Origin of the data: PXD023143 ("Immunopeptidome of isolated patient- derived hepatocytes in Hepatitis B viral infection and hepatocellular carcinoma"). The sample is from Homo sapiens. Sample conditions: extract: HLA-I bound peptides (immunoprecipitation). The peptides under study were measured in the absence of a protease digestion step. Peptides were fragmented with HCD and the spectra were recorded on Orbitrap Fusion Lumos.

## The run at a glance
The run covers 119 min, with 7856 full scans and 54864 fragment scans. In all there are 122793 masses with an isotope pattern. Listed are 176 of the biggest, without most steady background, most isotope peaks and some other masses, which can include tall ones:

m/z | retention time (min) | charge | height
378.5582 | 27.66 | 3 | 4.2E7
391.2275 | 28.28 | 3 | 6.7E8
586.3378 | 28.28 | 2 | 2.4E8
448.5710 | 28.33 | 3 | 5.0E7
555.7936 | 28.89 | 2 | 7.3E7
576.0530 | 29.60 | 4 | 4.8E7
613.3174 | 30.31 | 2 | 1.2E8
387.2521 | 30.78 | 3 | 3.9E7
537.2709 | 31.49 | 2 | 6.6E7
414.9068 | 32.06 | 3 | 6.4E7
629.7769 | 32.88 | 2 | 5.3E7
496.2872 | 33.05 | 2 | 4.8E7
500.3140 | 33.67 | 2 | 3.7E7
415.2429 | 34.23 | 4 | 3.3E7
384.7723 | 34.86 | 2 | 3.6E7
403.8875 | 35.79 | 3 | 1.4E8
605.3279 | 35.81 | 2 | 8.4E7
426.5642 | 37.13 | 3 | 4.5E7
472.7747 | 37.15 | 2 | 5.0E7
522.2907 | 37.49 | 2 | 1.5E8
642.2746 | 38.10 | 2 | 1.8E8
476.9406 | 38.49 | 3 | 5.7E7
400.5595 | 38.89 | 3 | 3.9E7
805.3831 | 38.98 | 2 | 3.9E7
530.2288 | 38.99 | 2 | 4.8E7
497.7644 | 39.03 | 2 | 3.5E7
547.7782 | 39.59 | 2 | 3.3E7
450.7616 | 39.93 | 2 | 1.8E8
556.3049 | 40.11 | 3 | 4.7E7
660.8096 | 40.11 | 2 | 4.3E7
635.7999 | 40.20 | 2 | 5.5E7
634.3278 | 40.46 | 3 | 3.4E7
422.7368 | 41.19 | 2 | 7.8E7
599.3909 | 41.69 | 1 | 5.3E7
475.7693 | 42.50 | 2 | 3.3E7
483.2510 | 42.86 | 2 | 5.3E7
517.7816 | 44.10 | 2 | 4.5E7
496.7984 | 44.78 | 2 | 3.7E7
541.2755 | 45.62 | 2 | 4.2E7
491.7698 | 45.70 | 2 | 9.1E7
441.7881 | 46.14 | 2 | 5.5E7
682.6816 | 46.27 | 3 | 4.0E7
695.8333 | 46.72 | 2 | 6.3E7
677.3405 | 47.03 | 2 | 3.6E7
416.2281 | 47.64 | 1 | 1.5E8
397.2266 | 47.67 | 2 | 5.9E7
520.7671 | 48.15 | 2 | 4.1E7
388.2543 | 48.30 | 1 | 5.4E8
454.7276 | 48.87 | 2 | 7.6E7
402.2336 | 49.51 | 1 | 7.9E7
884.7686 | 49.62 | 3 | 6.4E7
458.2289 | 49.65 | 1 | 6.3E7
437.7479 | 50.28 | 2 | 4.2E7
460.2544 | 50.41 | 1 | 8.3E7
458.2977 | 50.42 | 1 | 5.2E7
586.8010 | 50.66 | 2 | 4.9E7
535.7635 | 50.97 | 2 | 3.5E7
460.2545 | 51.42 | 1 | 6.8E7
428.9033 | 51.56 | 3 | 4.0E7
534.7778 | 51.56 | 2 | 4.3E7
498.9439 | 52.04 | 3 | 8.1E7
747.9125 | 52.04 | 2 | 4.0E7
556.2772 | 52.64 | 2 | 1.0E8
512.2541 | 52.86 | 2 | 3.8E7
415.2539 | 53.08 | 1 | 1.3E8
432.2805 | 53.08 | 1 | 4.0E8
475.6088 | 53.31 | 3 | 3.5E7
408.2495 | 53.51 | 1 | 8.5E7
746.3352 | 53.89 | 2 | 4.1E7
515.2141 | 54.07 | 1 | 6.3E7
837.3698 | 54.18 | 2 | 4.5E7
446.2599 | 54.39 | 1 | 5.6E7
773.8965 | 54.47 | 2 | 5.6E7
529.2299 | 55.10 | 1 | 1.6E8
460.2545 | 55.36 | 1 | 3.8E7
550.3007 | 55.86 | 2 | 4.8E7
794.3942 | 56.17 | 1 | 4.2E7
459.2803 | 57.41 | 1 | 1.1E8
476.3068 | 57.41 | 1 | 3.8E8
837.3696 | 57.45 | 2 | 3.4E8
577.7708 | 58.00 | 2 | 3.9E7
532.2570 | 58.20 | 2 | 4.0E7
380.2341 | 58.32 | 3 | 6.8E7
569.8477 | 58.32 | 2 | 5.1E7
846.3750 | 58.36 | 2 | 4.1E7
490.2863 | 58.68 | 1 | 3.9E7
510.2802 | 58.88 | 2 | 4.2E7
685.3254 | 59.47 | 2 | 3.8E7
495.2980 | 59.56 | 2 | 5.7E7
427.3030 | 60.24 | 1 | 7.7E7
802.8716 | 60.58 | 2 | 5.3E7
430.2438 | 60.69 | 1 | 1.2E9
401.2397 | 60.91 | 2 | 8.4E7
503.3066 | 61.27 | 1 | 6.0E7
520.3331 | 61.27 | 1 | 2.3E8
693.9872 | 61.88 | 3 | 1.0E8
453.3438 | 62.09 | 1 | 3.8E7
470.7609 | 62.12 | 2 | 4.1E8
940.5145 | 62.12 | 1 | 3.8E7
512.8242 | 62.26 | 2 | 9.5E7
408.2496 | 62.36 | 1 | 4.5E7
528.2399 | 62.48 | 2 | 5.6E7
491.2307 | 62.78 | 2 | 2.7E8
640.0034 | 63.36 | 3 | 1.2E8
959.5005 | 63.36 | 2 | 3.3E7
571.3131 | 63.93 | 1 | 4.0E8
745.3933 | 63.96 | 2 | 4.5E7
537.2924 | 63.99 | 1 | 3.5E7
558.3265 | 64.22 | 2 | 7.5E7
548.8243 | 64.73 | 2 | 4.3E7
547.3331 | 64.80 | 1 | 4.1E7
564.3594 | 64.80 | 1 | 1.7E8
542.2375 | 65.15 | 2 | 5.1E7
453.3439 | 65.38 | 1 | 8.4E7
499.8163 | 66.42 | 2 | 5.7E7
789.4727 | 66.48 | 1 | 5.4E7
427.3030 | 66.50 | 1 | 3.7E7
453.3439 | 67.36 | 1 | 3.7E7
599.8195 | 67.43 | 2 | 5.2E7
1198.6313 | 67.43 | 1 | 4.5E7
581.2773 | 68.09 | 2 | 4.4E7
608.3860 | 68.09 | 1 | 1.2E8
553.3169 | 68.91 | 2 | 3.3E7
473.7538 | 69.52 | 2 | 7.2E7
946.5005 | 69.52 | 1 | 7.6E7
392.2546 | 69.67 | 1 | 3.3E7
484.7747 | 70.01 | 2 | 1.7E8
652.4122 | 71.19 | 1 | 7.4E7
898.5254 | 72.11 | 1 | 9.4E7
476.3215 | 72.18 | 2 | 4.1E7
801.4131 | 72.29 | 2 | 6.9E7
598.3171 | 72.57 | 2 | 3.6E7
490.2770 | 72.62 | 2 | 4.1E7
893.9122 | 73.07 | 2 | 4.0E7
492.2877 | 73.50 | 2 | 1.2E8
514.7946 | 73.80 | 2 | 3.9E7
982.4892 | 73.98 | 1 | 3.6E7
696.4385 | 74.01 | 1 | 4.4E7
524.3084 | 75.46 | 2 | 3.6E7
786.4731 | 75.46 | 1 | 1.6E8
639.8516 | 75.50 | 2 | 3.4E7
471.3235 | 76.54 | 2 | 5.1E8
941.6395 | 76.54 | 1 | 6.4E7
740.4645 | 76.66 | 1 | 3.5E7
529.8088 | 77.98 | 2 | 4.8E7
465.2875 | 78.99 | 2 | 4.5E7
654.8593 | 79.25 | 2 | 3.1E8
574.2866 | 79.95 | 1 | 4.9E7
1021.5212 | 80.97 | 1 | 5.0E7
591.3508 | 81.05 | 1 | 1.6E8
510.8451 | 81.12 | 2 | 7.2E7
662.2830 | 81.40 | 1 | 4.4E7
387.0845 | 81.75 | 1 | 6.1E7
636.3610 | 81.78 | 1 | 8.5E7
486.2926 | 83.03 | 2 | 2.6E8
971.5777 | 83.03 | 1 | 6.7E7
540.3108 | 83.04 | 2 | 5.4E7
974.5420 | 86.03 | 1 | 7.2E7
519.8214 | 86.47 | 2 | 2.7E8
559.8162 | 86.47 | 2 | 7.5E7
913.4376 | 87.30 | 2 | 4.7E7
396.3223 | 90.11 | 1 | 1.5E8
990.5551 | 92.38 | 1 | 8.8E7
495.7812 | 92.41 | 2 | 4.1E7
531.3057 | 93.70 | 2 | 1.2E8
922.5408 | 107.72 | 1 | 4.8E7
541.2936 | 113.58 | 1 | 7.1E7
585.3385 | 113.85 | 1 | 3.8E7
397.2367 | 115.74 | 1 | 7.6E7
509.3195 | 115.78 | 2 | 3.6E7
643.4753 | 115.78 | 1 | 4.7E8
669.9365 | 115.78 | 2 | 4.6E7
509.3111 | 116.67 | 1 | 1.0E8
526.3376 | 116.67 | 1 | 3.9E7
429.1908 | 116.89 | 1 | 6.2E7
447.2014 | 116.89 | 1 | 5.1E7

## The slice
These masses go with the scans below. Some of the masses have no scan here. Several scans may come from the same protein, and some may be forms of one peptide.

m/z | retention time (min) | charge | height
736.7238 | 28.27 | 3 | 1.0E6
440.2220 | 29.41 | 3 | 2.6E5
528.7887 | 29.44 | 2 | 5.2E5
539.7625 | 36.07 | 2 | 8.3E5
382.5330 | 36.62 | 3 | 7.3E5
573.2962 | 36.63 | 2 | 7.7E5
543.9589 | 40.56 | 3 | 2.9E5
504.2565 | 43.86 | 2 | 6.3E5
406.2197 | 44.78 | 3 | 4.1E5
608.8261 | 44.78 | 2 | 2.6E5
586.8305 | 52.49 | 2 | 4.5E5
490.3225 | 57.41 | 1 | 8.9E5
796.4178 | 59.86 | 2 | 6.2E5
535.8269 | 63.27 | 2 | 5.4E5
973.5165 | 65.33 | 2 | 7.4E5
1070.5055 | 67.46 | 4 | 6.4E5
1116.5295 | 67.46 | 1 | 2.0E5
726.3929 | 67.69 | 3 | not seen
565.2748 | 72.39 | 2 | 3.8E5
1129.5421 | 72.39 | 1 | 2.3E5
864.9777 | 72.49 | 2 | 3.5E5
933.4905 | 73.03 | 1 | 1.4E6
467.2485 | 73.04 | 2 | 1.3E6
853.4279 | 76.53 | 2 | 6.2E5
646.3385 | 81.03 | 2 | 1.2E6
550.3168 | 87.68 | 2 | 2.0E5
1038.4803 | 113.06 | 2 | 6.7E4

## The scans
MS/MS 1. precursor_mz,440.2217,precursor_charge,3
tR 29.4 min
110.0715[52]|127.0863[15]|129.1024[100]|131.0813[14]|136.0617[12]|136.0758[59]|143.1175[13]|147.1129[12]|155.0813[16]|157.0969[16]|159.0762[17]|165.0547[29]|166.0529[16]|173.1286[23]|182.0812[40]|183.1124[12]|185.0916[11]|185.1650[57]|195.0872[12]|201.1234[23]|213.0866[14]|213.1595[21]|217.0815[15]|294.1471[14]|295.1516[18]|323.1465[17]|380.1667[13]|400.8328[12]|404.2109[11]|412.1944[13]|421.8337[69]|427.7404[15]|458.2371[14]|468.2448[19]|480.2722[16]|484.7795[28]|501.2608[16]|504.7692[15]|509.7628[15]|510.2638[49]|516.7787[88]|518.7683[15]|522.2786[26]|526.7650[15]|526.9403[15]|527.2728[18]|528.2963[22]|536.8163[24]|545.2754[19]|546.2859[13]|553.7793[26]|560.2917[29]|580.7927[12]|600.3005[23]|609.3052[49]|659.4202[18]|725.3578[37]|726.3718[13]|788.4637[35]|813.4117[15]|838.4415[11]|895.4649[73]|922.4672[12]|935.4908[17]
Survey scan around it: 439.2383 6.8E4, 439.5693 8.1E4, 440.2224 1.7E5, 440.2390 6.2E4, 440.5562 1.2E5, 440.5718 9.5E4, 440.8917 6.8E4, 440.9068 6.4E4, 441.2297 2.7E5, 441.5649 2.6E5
Fragment assignments:
182.0812,y1 +Y
725.3578,y6
838.4415,y7 +I
895.4649,y8 +G
545.2754,y10^2+ +GH
580.7927,y11^2+ +A
609.3052,y12^2+ +G
159.0762,b2 +TG
404.2109,b9^2+
468.2448,b10^2+ +Q
518.7683,b11^2+ +T
600.3005,y12-H2O^2+
509.7628,b11-H2O^2+
560.2917,b12-H2O^2+
131.0813,a2
323.1465,internal-GAGH
110.0715,imm. H
136.0758,imm. Y
Best match: TGAGHGIGRQTTY 99%
From: 17-beta-hydroxysteroid dehydrogenase 13 (HSD17B13, Q7Z5P4)

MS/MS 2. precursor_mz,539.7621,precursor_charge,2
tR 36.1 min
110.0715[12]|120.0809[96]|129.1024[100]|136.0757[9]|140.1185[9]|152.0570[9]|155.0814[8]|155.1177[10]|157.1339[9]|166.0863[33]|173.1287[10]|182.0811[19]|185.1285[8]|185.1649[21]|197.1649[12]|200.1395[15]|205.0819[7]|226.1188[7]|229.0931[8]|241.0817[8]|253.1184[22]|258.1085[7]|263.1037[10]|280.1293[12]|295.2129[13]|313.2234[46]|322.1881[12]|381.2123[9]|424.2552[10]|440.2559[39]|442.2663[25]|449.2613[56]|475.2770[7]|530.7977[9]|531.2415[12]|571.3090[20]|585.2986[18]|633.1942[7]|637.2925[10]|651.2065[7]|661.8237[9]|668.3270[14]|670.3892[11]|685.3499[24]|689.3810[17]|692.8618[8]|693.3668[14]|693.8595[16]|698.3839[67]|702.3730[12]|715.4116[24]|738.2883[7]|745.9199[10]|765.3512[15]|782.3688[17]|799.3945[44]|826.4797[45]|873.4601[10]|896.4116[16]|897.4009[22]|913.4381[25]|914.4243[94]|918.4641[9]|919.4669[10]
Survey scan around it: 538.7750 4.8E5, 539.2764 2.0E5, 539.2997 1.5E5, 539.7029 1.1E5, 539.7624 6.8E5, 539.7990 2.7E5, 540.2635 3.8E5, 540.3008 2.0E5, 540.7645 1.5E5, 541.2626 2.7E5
Fragment assignments:
166.0863,y1 +F
280.1293,y2 +N
200.1395,b2 +KA
313.2234,b3 +I
442.2663,b4 +E
571.3090,b5 +E
685.3499,b6 +N
799.3945,b7 +N
913.4381,b8 +N
263.1037,y2-NH3
295.2129,b3-H2O
424.2552,b4-H2O
668.3270,b6-NH3
782.3688,b7-NH3
896.4116,b8-NH3
120.0809,imm. F
Best match: KAIEENNNF 65% or KALEENNNF 35%
From: Stathmin (STMN1, P16949) (or a close relative)

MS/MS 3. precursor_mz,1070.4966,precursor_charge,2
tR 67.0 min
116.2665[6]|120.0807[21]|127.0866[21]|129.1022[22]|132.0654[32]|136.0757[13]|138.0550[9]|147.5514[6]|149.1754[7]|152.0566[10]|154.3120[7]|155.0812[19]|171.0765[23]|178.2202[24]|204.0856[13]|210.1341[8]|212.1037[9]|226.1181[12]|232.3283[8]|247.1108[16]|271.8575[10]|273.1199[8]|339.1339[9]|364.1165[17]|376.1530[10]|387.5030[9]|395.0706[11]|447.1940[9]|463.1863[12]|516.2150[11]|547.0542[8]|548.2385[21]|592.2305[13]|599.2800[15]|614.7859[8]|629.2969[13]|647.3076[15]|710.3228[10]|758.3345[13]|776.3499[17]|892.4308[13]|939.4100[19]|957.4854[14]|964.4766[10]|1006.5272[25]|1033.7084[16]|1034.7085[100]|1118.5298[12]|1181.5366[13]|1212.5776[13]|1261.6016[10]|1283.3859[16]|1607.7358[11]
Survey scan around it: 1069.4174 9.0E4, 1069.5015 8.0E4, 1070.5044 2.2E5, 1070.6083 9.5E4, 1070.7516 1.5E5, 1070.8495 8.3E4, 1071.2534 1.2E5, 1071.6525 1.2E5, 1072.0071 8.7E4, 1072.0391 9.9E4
Fragment assignments: none
Best match: no peptide assigned

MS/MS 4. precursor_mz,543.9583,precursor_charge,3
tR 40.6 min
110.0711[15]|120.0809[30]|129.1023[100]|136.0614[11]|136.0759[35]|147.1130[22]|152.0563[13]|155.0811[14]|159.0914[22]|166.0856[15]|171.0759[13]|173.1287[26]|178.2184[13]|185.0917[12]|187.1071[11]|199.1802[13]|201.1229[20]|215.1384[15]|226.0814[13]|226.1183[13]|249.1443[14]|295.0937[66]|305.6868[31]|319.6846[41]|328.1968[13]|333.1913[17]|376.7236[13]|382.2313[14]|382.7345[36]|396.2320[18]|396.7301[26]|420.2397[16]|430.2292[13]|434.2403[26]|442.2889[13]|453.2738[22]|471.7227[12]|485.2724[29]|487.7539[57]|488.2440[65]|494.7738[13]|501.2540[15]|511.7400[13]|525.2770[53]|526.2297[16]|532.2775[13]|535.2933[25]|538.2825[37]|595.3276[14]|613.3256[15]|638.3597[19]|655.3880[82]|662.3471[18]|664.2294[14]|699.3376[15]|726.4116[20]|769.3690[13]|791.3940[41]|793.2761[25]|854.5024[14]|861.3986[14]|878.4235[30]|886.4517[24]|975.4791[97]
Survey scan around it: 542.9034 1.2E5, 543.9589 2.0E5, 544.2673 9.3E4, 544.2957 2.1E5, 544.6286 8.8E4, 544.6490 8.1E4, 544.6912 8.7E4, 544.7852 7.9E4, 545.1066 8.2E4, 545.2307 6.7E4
Fragment assignments:
147.1130,y1 +K
333.1913,y2 +W
434.2403,y3 +T
662.3471,y5 +EV
791.3940,y6 +E
878.4235,y7 +S
975.4791,y8 +P
488.2440,y8^2+
655.3880,b5
328.1968,b5^2+
376.7236,b6^2+ +P
420.2397,b7^2+ +S
129.1023,y1-H2O
861.3986,y7-NH3
396.2320,b3-H2O
638.3597,b5-NH3
319.6846,b5-NH3^2+
538.2825,precursor-NH3^3+
159.0914,imm. W
Best match: KRELQPSEEVTWK 99%
From: NADH dehydrogenase [ubiquinone] 1 beta subcomplex subunit 1 (NDUFB1, O75438)

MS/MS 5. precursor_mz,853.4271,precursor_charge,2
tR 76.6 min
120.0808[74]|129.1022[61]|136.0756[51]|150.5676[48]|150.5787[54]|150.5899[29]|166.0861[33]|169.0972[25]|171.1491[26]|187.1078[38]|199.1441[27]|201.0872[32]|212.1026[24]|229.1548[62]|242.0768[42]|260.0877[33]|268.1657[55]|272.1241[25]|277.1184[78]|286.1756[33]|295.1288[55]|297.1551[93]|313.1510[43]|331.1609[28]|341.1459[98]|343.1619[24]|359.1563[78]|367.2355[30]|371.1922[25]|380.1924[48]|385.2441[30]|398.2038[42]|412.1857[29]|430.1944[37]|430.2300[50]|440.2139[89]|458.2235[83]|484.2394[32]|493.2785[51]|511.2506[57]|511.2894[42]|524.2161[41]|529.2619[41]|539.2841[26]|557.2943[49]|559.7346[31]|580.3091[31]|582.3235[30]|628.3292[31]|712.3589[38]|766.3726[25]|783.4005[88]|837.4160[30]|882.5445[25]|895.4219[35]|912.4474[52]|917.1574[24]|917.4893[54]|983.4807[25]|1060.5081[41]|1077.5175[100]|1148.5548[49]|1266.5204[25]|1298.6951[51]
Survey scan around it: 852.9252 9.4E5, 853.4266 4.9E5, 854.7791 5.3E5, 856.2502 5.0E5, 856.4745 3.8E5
Fragment assignments: none
Best match: unknown

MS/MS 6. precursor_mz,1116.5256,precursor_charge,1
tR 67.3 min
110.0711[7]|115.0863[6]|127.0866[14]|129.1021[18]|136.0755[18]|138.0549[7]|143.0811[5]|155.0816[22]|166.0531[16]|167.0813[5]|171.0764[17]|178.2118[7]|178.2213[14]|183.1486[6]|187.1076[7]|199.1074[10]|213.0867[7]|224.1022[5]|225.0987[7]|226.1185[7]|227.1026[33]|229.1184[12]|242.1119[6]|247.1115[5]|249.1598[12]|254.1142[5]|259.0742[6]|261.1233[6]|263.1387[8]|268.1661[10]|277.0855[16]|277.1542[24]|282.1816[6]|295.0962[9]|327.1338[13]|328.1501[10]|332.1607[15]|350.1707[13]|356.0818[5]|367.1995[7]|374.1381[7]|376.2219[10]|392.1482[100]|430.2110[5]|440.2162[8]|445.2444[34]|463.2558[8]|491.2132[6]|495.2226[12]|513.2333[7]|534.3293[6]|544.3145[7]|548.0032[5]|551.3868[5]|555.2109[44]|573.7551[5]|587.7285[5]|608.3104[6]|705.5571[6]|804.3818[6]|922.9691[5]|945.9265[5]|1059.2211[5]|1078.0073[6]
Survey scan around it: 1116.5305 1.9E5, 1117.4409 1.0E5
Fragment assignments:
166.0531,y1 +M(ox)
295.0962,y2 +E
392.1482,y3 +P
555.2109,y4 +Y
277.1542,b2 +YL
376.2219,b3 +V
463.2558,b4 +S
277.0855,y2-H2O
328.1501,y3-CH4SO
374.1381,y3-H2O
491.2132,y4-CH4SO
445.2444,b4-H2O
544.3145,b5-H2O
249.1598,a2
332.1607,internal-SVY-H2O
350.1707,internal-SVY
136.0755,imm. Y
Best match: YLVSVYPEM(ox) 99%
From: Polypeptide N-acetylgalactosaminyltransferase 18 (GALNT18, Q6P9A2)

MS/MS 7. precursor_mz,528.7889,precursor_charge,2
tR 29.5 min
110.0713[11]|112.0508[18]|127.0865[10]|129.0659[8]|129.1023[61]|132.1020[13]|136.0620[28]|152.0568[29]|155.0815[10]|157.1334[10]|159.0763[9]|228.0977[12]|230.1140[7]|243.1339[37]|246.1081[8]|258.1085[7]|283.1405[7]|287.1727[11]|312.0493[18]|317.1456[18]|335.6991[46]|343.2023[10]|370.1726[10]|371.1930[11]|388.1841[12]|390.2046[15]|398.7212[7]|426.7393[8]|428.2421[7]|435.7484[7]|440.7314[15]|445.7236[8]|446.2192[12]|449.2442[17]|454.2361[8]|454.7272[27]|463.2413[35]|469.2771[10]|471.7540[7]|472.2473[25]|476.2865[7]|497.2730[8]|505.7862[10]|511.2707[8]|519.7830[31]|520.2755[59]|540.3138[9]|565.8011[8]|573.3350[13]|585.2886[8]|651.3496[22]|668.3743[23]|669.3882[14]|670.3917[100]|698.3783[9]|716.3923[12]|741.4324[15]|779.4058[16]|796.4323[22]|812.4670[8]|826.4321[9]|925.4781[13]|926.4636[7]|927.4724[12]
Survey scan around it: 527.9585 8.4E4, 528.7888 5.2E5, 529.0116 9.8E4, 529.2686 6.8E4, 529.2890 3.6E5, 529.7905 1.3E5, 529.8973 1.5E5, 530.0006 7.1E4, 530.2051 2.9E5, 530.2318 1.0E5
Fragment assignments:
132.1020,y1 +L
716.3923,y6
469.2771,b4
540.3138,b5 +A
668.3743,b6 +Q
796.4323,b7 +Q
398.7212,b7^2+
925.4781,b8 +E
463.2413,b8^2+
243.1339,y2-H2O
371.1930,y3-H2O
698.3783,y6-H2O
651.3496,b6-NH3
779.4058,b7-NH3
390.2046,b7-NH3^2+
454.2361,b8-H2O^2+
454.7272,b8-NH3^2+
519.7830,precursor-H2O^2+
520.2755,precursor-NH3^2+
Best match: (pyro)-QTKKAQQEL 99%
From: Moesin (MSN, P26038)

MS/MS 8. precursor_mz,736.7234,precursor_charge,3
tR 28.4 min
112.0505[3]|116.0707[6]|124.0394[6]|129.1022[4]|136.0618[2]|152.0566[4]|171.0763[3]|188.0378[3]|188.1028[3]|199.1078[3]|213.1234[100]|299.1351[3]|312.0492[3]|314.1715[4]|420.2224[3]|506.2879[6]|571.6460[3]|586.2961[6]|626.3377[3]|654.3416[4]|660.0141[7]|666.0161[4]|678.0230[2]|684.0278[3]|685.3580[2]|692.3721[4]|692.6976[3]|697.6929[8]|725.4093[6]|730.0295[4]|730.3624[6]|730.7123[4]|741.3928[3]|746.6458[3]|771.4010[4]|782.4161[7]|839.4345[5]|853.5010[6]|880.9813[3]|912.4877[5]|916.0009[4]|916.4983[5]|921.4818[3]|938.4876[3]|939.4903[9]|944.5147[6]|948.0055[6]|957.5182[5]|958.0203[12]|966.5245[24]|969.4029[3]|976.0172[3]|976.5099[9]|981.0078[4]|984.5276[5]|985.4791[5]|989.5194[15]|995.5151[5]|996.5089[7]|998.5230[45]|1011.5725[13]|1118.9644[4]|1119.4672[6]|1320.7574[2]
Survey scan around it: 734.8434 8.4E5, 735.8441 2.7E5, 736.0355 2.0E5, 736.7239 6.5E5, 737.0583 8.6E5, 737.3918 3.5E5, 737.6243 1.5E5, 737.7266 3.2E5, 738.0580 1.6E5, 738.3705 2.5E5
Fragment assignments:
116.0707,y1 +P
213.1234,y2 +P
314.1715,y3 +T
725.4093,b6
853.5010,b7 +K
1011.5725,b9 +GT
506.2879,b9^2+
692.3721,b12^2+ +PM(ox)K
912.4877,b16^2+
948.0055,b17^2+ +A
998.5230,b18^2+ +T
939.4903,b17-NH3^2+
989.5194,b18-H2O^2+
730.7123,precursor-H2O^3+
199.1078,internal-TP
Best match: RLQQAQKGTPM(ox)KPNTQATPP 90%
From: Intercellular adhesion molecule 1 (ICAM1, P05362)

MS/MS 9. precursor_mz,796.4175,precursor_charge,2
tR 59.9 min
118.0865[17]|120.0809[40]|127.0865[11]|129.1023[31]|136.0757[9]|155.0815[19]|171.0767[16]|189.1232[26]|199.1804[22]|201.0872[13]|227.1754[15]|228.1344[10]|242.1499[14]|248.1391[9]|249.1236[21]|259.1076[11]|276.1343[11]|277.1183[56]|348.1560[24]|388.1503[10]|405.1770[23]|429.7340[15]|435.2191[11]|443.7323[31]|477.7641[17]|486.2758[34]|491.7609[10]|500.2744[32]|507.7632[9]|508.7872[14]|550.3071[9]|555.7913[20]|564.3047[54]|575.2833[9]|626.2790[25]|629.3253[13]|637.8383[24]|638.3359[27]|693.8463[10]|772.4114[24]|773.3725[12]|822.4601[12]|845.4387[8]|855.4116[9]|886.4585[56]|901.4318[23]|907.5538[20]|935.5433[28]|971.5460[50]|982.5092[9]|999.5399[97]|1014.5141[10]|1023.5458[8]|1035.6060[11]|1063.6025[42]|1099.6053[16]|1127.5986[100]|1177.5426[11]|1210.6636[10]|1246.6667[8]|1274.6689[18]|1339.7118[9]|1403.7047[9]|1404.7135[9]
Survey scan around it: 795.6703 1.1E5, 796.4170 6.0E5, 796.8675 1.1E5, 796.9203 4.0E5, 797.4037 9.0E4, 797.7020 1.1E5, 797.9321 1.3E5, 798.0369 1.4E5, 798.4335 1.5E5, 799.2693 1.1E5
Fragment assignments:
118.0865,y1 +V
189.1232,y2 +A
227.1754,b2 +IL
772.4114,b6
886.4585,b7 +N
443.7323,b7^2+
999.5399,b8 +I
500.2744,b8^2+
1127.5986,b9 +Q
564.3047,b9^2+
1274.6689,b10 +F
637.8383,b10^2+
1403.7047,b11 +E
575.2833,y5-H2O
822.4601,b7-CH4SO
435.2191,b7-NH3^2+
935.5433,b8-CH4SO
982.5092,b8-NH3
491.7609,b8-NH3^2+
1063.6025,b9-CH4SO
555.7913,b9-NH3^2+
1210.6636,b10-CH4SO
629.3253,b10-NH3^2+
1339.7118,b11-CH4SO
693.8463,b11-NH3^2+
199.1804,a2
971.5460,a8
1099.6053,a9
1246.6667,a10
201.0872,internal-EA
228.1344,internal-LN
242.1499,internal-IQ
248.1391,internal-QF-CO
249.1236,internal-FE-CO
259.1076,internal-FE-H2O
276.1343,internal-QF
277.1183,internal-FE
348.1560,internal-FEA
405.1770,internal-QFE
120.0809,imm. F
638.3359,b10^2+ isotope
1404.7135,b11 isotope
Best match: ILNRM(ox)QNIQFEAV 99%
From: 17-beta-hydroxysteroid dehydrogenase 13 (HSD17B13, Q7Z5P4)

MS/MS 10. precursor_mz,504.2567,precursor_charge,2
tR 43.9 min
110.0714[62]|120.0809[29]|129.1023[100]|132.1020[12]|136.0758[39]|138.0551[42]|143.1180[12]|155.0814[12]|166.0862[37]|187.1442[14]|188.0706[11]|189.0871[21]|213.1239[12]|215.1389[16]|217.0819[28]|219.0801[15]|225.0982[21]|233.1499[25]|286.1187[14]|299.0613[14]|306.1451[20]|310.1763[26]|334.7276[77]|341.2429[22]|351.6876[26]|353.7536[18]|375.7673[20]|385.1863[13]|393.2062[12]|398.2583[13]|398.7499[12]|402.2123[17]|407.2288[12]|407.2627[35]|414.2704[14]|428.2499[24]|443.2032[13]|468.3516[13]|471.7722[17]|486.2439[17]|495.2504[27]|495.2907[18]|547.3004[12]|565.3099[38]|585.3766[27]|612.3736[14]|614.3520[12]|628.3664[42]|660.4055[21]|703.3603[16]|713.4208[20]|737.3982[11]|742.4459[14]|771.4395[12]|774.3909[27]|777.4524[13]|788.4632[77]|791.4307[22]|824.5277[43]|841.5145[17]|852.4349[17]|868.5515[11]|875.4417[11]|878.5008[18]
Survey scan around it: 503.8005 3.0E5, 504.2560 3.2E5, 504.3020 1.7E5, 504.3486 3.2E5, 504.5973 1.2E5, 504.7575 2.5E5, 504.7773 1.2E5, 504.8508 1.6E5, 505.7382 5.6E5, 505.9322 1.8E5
Fragment assignments:
306.1451,y2 +TW
443.2032,y3 +H
225.0982,b2 +HS
565.3099,b6
351.6876,b7^2+ +H
402.2123,b8^2+ +T
852.4349,y8-H2O
547.3004,b6-H2O
393.2062,b8-H2O^2+
495.2504,precursor-H2O^2+
110.0714,imm. H
Best match: HSGIAVHTW 95%
From: FERM domain-containing protein 4A (FRMD4A, Q9P2Q2)
Probable second peptide in the scan: AM(ox)QSRLATL, charge 2, m/z 503.77; its peaks: y1 132.1020, b2 219.0801, y2 233.1499, y6 660.4055, b6 703.3603, b7 774.3909, y7 788.4632, b8 875.4417

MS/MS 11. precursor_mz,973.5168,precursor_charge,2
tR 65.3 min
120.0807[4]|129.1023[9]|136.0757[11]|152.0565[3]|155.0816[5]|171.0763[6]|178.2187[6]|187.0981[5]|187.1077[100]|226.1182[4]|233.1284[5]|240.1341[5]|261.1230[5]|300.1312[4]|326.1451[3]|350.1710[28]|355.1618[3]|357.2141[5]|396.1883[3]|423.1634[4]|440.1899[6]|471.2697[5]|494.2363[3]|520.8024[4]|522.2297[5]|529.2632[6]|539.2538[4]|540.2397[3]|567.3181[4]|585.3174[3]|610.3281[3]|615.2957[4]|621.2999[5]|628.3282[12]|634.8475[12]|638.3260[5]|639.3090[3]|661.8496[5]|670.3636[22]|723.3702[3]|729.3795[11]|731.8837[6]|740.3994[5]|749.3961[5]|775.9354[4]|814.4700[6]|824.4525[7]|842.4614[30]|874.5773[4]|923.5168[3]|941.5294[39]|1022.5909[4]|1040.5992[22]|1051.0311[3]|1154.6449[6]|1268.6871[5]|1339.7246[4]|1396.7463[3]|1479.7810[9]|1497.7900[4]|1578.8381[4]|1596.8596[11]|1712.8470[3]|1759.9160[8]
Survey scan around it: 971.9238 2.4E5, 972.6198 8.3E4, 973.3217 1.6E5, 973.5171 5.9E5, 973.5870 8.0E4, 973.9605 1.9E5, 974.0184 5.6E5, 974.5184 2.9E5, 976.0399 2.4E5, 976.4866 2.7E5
Fragment assignments:
187.1077,y2 +PA
350.1710,y3 +Y
357.2141,b3 +KEV
529.2632,b5 +GD
628.3282,b6 +V
729.3795,b7 +T
842.4614,b8 +I
941.5294,b9 +V
471.2697,b9^2+
1040.5992,b10 +V
520.8024,b10^2+
1154.6449,b11 +N
1268.6871,b12 +N
634.8475,b12^2+
1339.7246,b13 +A
670.3636,b13^2+
1396.7463,b14 +G
1497.7900,b15 +T
749.3961,b15^2+
1596.8596,b16 +V
1759.9160,b17 +Y
240.1341,b2-H2O
824.4525,b8-H2O
923.5168,b9-H2O
1022.5909,b10-H2O
661.8496,b13-NH3^2+
1479.7810,b15-H2O
740.3994,b15-H2O^2+
1578.8381,b16-H2O
814.4700,a8
233.1284,internal-YP-CO
261.1230,internal-YP
300.1312,internal-NNA
136.0757,imm. Y
Best match: KEVGDVTIVVNNAGTVYPA 99%
From: 17-beta-hydroxysteroid dehydrogenase 13 (HSD17B13, Q7Z5P4)

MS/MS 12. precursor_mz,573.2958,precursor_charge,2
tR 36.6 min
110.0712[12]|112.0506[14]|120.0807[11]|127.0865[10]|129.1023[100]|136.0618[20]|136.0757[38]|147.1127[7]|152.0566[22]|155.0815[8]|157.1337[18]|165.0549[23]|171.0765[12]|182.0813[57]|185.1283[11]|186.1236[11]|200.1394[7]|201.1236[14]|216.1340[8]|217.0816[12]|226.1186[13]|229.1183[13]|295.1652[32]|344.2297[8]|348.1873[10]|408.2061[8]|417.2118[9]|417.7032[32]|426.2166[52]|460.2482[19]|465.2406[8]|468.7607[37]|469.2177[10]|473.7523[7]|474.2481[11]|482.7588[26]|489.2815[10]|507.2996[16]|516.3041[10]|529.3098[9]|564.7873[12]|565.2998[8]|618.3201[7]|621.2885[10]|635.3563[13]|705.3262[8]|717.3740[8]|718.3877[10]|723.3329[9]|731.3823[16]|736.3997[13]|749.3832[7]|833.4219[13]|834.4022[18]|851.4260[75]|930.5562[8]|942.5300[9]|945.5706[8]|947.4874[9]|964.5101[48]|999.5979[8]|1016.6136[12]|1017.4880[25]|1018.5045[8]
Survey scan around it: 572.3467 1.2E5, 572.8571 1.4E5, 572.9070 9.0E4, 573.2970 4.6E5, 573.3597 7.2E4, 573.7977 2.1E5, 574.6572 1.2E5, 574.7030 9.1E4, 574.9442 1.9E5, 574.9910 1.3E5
Fragment assignments:
182.0813,y1 +Y
295.1652,y2 +L
1017.4880,y8
216.1340,b2 +KS
344.2297,b3 +K
635.3563,b5 +YQ
736.3997,b6 +T
851.4260,b7 +D
426.2166,b7^2+
964.5101,b8 +L
482.7588,b8^2+
621.2885,y5-H2O
489.2815,b4-H2O
618.3201,b5-NH3
718.3877,b6-H2O
833.4219,b7-H2O
834.4022,b7-NH3
417.2118,b7-H2O^2+
417.7032,b7-NH3^2+
947.4874,b8-NH3
473.7523,b8-H2O^2+
474.2481,b8-NH3^2+
564.7873,precursor-NH3^2+
201.1236,internal-DL-CO
217.0816,internal-TD
229.1183,internal-DL
136.0757,imm. Y
Best match: KSKYQTDLY 99%
From: Peptidyl-prolyl cis-trans isomerase-like 4 (PPIL4, Q8WUA2)

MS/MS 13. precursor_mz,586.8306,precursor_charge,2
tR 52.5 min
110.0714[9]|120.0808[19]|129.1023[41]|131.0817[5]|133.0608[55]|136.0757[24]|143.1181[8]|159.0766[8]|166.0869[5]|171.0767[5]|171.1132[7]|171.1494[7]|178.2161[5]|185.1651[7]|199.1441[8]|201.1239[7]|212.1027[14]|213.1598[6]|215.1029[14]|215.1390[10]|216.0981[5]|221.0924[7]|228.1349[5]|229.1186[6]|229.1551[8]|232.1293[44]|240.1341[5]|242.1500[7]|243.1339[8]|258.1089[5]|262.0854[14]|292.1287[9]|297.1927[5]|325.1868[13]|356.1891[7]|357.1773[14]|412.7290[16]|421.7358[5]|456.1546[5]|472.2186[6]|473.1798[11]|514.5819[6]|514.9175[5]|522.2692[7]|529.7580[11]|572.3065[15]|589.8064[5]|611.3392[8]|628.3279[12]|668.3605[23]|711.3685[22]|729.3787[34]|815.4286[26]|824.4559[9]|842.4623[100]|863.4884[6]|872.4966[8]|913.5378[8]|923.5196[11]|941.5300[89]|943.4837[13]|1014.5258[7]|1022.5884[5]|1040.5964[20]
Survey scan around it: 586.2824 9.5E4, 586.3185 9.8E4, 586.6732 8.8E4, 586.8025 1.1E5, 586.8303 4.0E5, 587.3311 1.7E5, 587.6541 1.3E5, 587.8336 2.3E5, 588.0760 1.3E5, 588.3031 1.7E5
Against scan 11, this peptide measures about 773.37 Da lighter. Recurring here: that scan's b6, b7, b8, b9 and b10.
Fragment assignments:
133.0608,y1 +N
232.1293,y2 +V
628.3279,b6
729.3787,b7 +T
842.4623,b8 +I
421.7358,b8^2+
941.5300,b9 +V
1040.5964,b10 +V
215.1029,y2-NH3
240.1341,b2-H2O
711.3685,b7-H2O
356.1891,b7-H2O^2+
824.4559,b8-H2O
412.7290,b8-H2O^2+
923.5196,b9-H2O
1022.5884,b10-H2O
913.5378,a9
171.1494,internal-VV-CO
185.1651,internal-IV-CO
199.1441,internal-VV
201.1239,internal-VT
213.1598,internal-IV
215.1390,internal-TI
229.1186,internal-EV
Best match: KEVGDVTIVVN 99%
From: 17-beta-hydroxysteroid dehydrogenase 13 (HSD17B13, Q7Z5P4)

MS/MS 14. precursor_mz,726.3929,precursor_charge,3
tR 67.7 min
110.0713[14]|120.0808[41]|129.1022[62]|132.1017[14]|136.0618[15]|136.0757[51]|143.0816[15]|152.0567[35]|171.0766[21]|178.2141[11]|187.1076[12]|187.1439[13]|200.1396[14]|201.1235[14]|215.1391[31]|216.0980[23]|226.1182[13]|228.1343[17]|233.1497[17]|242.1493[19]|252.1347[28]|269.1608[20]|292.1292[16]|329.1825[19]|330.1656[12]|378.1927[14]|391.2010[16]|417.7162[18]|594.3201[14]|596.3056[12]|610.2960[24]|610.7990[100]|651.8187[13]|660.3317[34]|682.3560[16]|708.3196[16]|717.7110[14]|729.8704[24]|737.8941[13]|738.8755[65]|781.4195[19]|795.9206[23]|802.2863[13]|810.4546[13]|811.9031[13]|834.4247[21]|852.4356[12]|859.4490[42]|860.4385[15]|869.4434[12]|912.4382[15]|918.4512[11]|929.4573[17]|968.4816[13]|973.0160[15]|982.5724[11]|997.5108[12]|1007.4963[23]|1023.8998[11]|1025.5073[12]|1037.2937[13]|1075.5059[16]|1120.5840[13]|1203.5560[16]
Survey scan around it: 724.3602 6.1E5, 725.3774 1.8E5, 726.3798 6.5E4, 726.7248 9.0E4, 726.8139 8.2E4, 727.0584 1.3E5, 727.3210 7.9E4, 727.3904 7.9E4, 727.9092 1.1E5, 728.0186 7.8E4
Fragment assignments: none
Best match: not identified

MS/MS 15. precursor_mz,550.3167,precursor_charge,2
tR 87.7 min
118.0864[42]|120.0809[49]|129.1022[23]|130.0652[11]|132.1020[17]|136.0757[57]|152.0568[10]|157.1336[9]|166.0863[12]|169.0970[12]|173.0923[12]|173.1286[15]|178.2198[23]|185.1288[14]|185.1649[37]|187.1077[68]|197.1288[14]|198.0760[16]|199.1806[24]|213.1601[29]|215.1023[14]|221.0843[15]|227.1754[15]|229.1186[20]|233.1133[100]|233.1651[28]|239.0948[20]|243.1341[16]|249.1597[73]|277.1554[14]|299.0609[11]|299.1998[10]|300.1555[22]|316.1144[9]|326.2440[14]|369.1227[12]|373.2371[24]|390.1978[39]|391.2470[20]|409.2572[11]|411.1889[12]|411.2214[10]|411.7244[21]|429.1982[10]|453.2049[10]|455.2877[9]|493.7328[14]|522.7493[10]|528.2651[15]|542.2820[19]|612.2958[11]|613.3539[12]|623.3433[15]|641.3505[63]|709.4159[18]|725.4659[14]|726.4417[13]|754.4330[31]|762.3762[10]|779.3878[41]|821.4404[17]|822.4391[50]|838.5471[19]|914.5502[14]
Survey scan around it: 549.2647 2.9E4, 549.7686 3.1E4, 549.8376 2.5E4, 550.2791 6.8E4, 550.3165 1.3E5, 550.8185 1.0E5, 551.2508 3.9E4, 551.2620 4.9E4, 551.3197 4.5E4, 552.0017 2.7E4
Fragment assignments: none
Best match: not identified

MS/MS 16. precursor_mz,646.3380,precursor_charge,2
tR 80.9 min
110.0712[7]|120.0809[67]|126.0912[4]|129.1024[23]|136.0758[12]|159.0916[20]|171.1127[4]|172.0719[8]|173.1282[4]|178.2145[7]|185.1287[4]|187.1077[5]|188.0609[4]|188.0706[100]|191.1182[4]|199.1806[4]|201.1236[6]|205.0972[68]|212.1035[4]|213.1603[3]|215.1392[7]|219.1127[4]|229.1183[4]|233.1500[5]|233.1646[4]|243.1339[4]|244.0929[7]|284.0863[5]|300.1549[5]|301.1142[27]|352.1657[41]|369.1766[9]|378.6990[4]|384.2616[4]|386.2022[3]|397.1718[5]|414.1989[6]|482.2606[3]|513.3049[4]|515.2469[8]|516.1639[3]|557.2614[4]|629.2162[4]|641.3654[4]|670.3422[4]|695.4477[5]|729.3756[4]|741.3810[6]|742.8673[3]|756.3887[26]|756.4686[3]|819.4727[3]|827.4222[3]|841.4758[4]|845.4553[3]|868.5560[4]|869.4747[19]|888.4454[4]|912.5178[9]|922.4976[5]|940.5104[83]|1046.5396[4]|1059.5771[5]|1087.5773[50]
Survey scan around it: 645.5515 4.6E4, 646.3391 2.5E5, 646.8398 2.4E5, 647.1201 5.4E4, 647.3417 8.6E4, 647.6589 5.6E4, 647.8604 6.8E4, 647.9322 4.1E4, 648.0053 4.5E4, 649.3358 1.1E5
Fragment assignments:
205.0972,y1 +W
352.1657,y2 +F
384.2616,b4
513.3049,b5 +E
641.3654,b6 +Q
756.3887,b7 +D
378.6990,b7^2+
869.4747,b8 +L
940.5104,b9 +A
1087.5773,b10 +F
922.4976,b9-H2O
841.4758,a8
912.5178,a9
185.1287,internal-AL
191.1182,internal-AF-CO
201.1236,internal-DL-CO
215.1392,internal-LE-CO
219.1127,internal-AF
229.1183,internal-DL
243.1339,internal-LE
244.0929,internal-QD
300.1549,internal-DLA
120.0809,imm. F
159.0916,imm. W
Best match: KAALEQDLAFW 99%
From: Heme oxygenase 1 (HMOX1, P09601)

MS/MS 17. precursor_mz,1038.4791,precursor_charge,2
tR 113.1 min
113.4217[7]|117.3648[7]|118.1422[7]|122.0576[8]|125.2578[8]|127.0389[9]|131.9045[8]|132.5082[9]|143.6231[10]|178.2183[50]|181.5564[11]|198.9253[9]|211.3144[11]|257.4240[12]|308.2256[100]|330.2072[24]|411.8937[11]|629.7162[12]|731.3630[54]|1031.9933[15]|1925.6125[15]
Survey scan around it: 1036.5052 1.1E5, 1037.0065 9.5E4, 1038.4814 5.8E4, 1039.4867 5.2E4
Fragment assignments: none
Best match: unidentified

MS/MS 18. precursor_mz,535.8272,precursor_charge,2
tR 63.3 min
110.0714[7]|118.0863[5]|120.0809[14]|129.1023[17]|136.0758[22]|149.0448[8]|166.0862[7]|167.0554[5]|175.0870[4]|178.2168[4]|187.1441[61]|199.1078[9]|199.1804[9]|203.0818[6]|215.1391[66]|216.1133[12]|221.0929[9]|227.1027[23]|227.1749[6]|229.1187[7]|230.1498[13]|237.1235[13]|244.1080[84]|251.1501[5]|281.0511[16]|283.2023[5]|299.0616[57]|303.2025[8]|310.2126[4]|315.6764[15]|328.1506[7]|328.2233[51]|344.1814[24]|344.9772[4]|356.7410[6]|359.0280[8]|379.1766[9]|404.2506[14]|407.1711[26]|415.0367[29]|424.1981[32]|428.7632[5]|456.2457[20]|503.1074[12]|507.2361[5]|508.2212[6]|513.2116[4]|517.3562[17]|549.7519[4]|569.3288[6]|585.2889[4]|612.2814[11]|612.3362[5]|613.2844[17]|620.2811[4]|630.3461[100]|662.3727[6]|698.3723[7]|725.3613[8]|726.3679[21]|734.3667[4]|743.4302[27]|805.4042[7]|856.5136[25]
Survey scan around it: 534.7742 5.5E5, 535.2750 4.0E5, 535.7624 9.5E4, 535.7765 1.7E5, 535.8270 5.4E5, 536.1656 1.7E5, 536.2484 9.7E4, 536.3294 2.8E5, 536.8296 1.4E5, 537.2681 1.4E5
Fragment assignments:
118.0863,y1 +V
303.2025,y3 +KG
404.2506,y4 +T
630.3461,y6 +PE
315.6764,y6^2+
743.4302,y7 +L
856.5136,y8 +L
428.7632,y8^2+
215.1391,b2 +TL
328.2233,b3 +L
612.3362,y6-H2O
310.2126,b3-H2O
187.1441,a2
328.1506,internal-PET
456.2457,internal-PETK
Best match: TLLLPETKGV 99%
From: Solute carrier family 22 member 1 (SLC22A1, O15245)

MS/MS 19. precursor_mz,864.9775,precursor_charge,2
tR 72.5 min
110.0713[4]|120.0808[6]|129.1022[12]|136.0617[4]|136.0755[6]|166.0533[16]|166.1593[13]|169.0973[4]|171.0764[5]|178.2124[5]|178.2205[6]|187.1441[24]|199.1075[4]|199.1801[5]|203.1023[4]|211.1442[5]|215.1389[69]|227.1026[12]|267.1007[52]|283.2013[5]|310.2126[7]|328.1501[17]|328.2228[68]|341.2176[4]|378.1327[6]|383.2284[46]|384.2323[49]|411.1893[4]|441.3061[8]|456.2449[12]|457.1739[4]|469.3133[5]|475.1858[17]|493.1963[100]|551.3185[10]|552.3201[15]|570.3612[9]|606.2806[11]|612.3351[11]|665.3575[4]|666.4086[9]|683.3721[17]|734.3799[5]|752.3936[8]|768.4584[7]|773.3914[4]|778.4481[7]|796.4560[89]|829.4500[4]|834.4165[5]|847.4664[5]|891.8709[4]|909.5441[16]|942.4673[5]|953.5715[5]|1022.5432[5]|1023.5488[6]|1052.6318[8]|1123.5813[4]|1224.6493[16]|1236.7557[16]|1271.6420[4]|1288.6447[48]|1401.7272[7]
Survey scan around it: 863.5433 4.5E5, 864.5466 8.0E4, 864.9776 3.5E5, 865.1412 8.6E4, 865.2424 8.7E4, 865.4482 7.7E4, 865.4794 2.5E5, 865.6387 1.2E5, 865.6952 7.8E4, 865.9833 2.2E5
Relative to scan 18, this peptide measures about 658.30 Da heavier. The peaks in common include that scan's b2 and b3. Moved by the same mass: that scan's y6 to 1288.6447 (y12 here), y7 to 1401.7272 (y13 here).
Fragment assignments:
166.0533,y1 +M(ox)
267.1007,y2 +T
493.1963,y4 +PE
606.2806,y5 +L
1288.6447,y12
1401.7272,y13 +L
215.1389,b2 +TL
328.2228,b3 +L
441.3061,b4 +L
953.5715,b9
1052.6318,b10 +V
1236.7557,b12 +AL
203.1023,y2-CH4SO
378.1327,y3-H2O
475.1858,y4-H2O
1224.6493,y12-CH4SO
310.2126,b3-H2O
187.1441,a2
199.1075,internal-PE-CO
211.1442,internal-LP
227.1026,internal-PE
328.1501,internal-PET
341.2176,internal-GVAL
456.2449,internal-PETK
612.3351,internal-PETKGV
Best match: TLLLPETKGVALPETM(ox) 99%
From: Solute carrier family 22 member 1 (SLC22A1, O15245)

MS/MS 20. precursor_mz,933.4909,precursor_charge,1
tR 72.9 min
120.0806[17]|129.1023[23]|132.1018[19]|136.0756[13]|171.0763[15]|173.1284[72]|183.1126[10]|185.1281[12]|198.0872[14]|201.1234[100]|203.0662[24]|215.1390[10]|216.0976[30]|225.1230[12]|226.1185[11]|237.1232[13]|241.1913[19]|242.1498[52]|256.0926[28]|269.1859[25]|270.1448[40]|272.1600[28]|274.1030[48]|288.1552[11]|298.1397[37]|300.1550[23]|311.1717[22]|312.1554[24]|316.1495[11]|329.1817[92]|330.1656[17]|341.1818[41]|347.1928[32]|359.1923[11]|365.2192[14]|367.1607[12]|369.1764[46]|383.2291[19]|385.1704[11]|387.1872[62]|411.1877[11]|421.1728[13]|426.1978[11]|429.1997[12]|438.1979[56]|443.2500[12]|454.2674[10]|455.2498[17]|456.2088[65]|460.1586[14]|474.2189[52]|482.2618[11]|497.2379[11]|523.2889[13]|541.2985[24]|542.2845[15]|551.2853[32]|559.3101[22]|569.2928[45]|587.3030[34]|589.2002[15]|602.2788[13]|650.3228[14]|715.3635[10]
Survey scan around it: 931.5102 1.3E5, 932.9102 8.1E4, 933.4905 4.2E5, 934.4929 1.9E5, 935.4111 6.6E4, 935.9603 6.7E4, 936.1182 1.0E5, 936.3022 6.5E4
Fragment assignments:
132.1018,y1 +L
347.1928,y3 +QS
201.1234,b2 +SL
272.1600,b3 +A
387.1872,b4 +D
474.2189,b5 +S
587.3030,b6 +L
715.3635,b7 +Q
329.1817,y3-H2O
443.2500,y4-NH3
369.1764,b4-H2O
456.2088,b5-H2O
569.2928,b6-H2O
173.1284,a2
359.1923,a4
559.3101,a6
256.0926,internal-ADS-H2O
274.1030,internal-ADS
298.1397,internal-DSL-H2O
300.1550,internal-LAD
316.1495,internal-DSL
Best match: SLADSLQSL 99%
From: Rho GTPase-activating protein 29 (ARHGAP29, Q52LW3)

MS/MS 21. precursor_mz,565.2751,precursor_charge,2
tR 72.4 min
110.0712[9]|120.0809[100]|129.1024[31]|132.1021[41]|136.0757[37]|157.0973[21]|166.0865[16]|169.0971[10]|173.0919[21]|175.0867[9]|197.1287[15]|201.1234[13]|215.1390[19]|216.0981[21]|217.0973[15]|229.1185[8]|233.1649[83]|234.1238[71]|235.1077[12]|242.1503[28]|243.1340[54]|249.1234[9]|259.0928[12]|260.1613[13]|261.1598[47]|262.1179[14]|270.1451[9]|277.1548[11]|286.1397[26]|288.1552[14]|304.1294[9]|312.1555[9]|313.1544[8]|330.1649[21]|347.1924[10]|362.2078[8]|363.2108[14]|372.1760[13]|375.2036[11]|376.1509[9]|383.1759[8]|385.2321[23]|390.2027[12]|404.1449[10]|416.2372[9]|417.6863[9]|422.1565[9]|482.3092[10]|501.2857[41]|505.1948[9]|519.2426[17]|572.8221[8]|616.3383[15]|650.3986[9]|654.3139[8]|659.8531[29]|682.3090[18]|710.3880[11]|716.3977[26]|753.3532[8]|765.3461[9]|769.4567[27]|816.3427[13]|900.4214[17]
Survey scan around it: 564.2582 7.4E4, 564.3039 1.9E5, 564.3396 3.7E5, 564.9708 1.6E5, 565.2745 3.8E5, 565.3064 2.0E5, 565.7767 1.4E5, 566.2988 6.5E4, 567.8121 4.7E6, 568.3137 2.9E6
Fragment assignments:
132.1021,y1 +L
260.1613,y2 +Q
347.1924,y3 +S
261.1598,b2 +FL
390.2027,b3 +E
519.2426,b4 +E
682.3090,b5 +Y
242.1503,y2-H2O
243.1340,y2-NH3
330.1649,y3-NH3
765.3461,b6-H2O
233.1649,a2
362.2078,a3
654.3139,a5
372.1760,internal-LEE
404.1449,internal-EEY-H2O
422.1565,internal-EEY
120.0809,imm. F
136.0757,imm. Y
Best match: FLEEYTSQL 99%
From: WASH complex subunit 4 (WASHC4, Q2M389)

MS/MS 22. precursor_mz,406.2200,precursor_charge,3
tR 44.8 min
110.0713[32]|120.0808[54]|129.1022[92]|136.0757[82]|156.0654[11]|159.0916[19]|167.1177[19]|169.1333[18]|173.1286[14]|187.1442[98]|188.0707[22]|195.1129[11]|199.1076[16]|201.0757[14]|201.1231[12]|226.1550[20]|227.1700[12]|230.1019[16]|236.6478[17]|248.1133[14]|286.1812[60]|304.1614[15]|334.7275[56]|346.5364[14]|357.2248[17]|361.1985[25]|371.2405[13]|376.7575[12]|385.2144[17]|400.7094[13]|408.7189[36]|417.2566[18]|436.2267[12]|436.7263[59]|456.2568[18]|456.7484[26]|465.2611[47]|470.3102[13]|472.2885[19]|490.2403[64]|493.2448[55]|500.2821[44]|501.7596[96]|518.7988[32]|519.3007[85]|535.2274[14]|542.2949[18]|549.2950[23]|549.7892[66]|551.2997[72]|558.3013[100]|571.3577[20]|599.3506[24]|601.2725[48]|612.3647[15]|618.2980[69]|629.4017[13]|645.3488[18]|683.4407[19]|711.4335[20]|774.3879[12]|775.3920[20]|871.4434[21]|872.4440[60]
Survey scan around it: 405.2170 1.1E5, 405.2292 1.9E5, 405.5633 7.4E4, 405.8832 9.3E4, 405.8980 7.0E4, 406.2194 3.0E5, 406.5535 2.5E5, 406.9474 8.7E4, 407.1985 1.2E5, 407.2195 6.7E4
Fragment assignments:
361.1985,y2 +RW
490.2403,y3 +E
618.2980,y4 +Q
501.7596,y7^2+ +REV
558.3013,y8^2+ +L
371.2405,b3 +TLR
500.2821,b4 +E
599.3506,b5 +V
601.2725,y4-NH3
493.2448,y7-NH3^2+
549.2950,y8-H2O^2+
549.7892,y8-NH3^2+
187.1442,a2
472.2885,a4
571.3577,a5
159.0916,imm. W
Best match: TLREVQERW 99%
From: Microspherule protein 1 (MCRS1, Q96EZ8)

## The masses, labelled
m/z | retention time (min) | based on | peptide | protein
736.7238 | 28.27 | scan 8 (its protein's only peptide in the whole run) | RLQQAQKGTPM(ox)KPNTQATPP | ICAM1 (rests on one peptide)
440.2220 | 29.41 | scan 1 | TGAGHGIGRQTTY | HSD17B13
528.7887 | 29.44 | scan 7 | (pyro)-QTKKAQQEL | MSN
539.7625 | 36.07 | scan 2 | KAIEENNNF (I or L uncertain) | STMN1 (or a close relative)
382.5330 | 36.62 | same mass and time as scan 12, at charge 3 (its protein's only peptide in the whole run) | KSKYQTDLY | PPIL4 (rests on one peptide)
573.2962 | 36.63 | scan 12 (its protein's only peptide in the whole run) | KSKYQTDLY | PPIL4 (rests on one peptide)
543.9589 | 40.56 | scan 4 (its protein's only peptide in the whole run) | KRELQPSEEVTWK | NDUFB1 (rests on one peptide)
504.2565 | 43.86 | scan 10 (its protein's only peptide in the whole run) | HSGIAVHTW | FRMD4A (rests on one peptide)
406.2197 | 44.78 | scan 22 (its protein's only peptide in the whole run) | TLREVQERW | MCRS1 (rests on one peptide)
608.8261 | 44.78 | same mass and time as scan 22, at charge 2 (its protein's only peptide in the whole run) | TLREVQERW | MCRS1 (rests on one peptide)
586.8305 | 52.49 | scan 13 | KEVGDVTIVVN | HSD17B13
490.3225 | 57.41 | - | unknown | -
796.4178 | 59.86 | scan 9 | ILNRM(ox)QNIQFEAV | HSD17B13
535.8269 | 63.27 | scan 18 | TLLLPETKGV | SLC22A1
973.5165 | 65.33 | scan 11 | KEVGDVTIVVNNAGTVYPA | HSD17B13
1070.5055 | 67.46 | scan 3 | unknown | -
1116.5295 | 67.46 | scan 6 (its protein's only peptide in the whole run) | YLVSVYPEM(ox) | GALNT18 (rests on one peptide)
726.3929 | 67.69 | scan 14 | unknown | -
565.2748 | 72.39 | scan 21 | FLEEYTSQL | WASHC4
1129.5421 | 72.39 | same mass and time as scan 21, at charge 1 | FLEEYTSQL | WASHC4
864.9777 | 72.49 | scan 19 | TLLLPETKGVALPETM(ox) | SLC22A1
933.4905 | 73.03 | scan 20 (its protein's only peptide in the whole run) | SLADSLQSL | ARHGAP29 (rests on one peptide)
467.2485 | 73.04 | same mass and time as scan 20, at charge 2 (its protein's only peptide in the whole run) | SLADSLQSL | ARHGAP29 (rests on one peptide)
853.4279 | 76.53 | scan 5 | unknown | -
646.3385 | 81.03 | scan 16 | KAALEQDLAFW | HMOX1
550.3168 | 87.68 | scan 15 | unknown | -
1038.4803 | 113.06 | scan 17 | unknown | -

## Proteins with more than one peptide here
- Scans 1, 9, 11 and 13: 4 peptides of 17-beta-hydroxysteroid dehydrogenase 13 (HSD17B13, Q7Z5P4). These scans cover residues 42-54, 109-127 and 280-292 of its 300 residues.
- Scans 18 and 19: 2 peptides of Solute carrier family 22 member 1 (SLC22A1, O15245). These scans cover residues 510-525 of its 554 residues.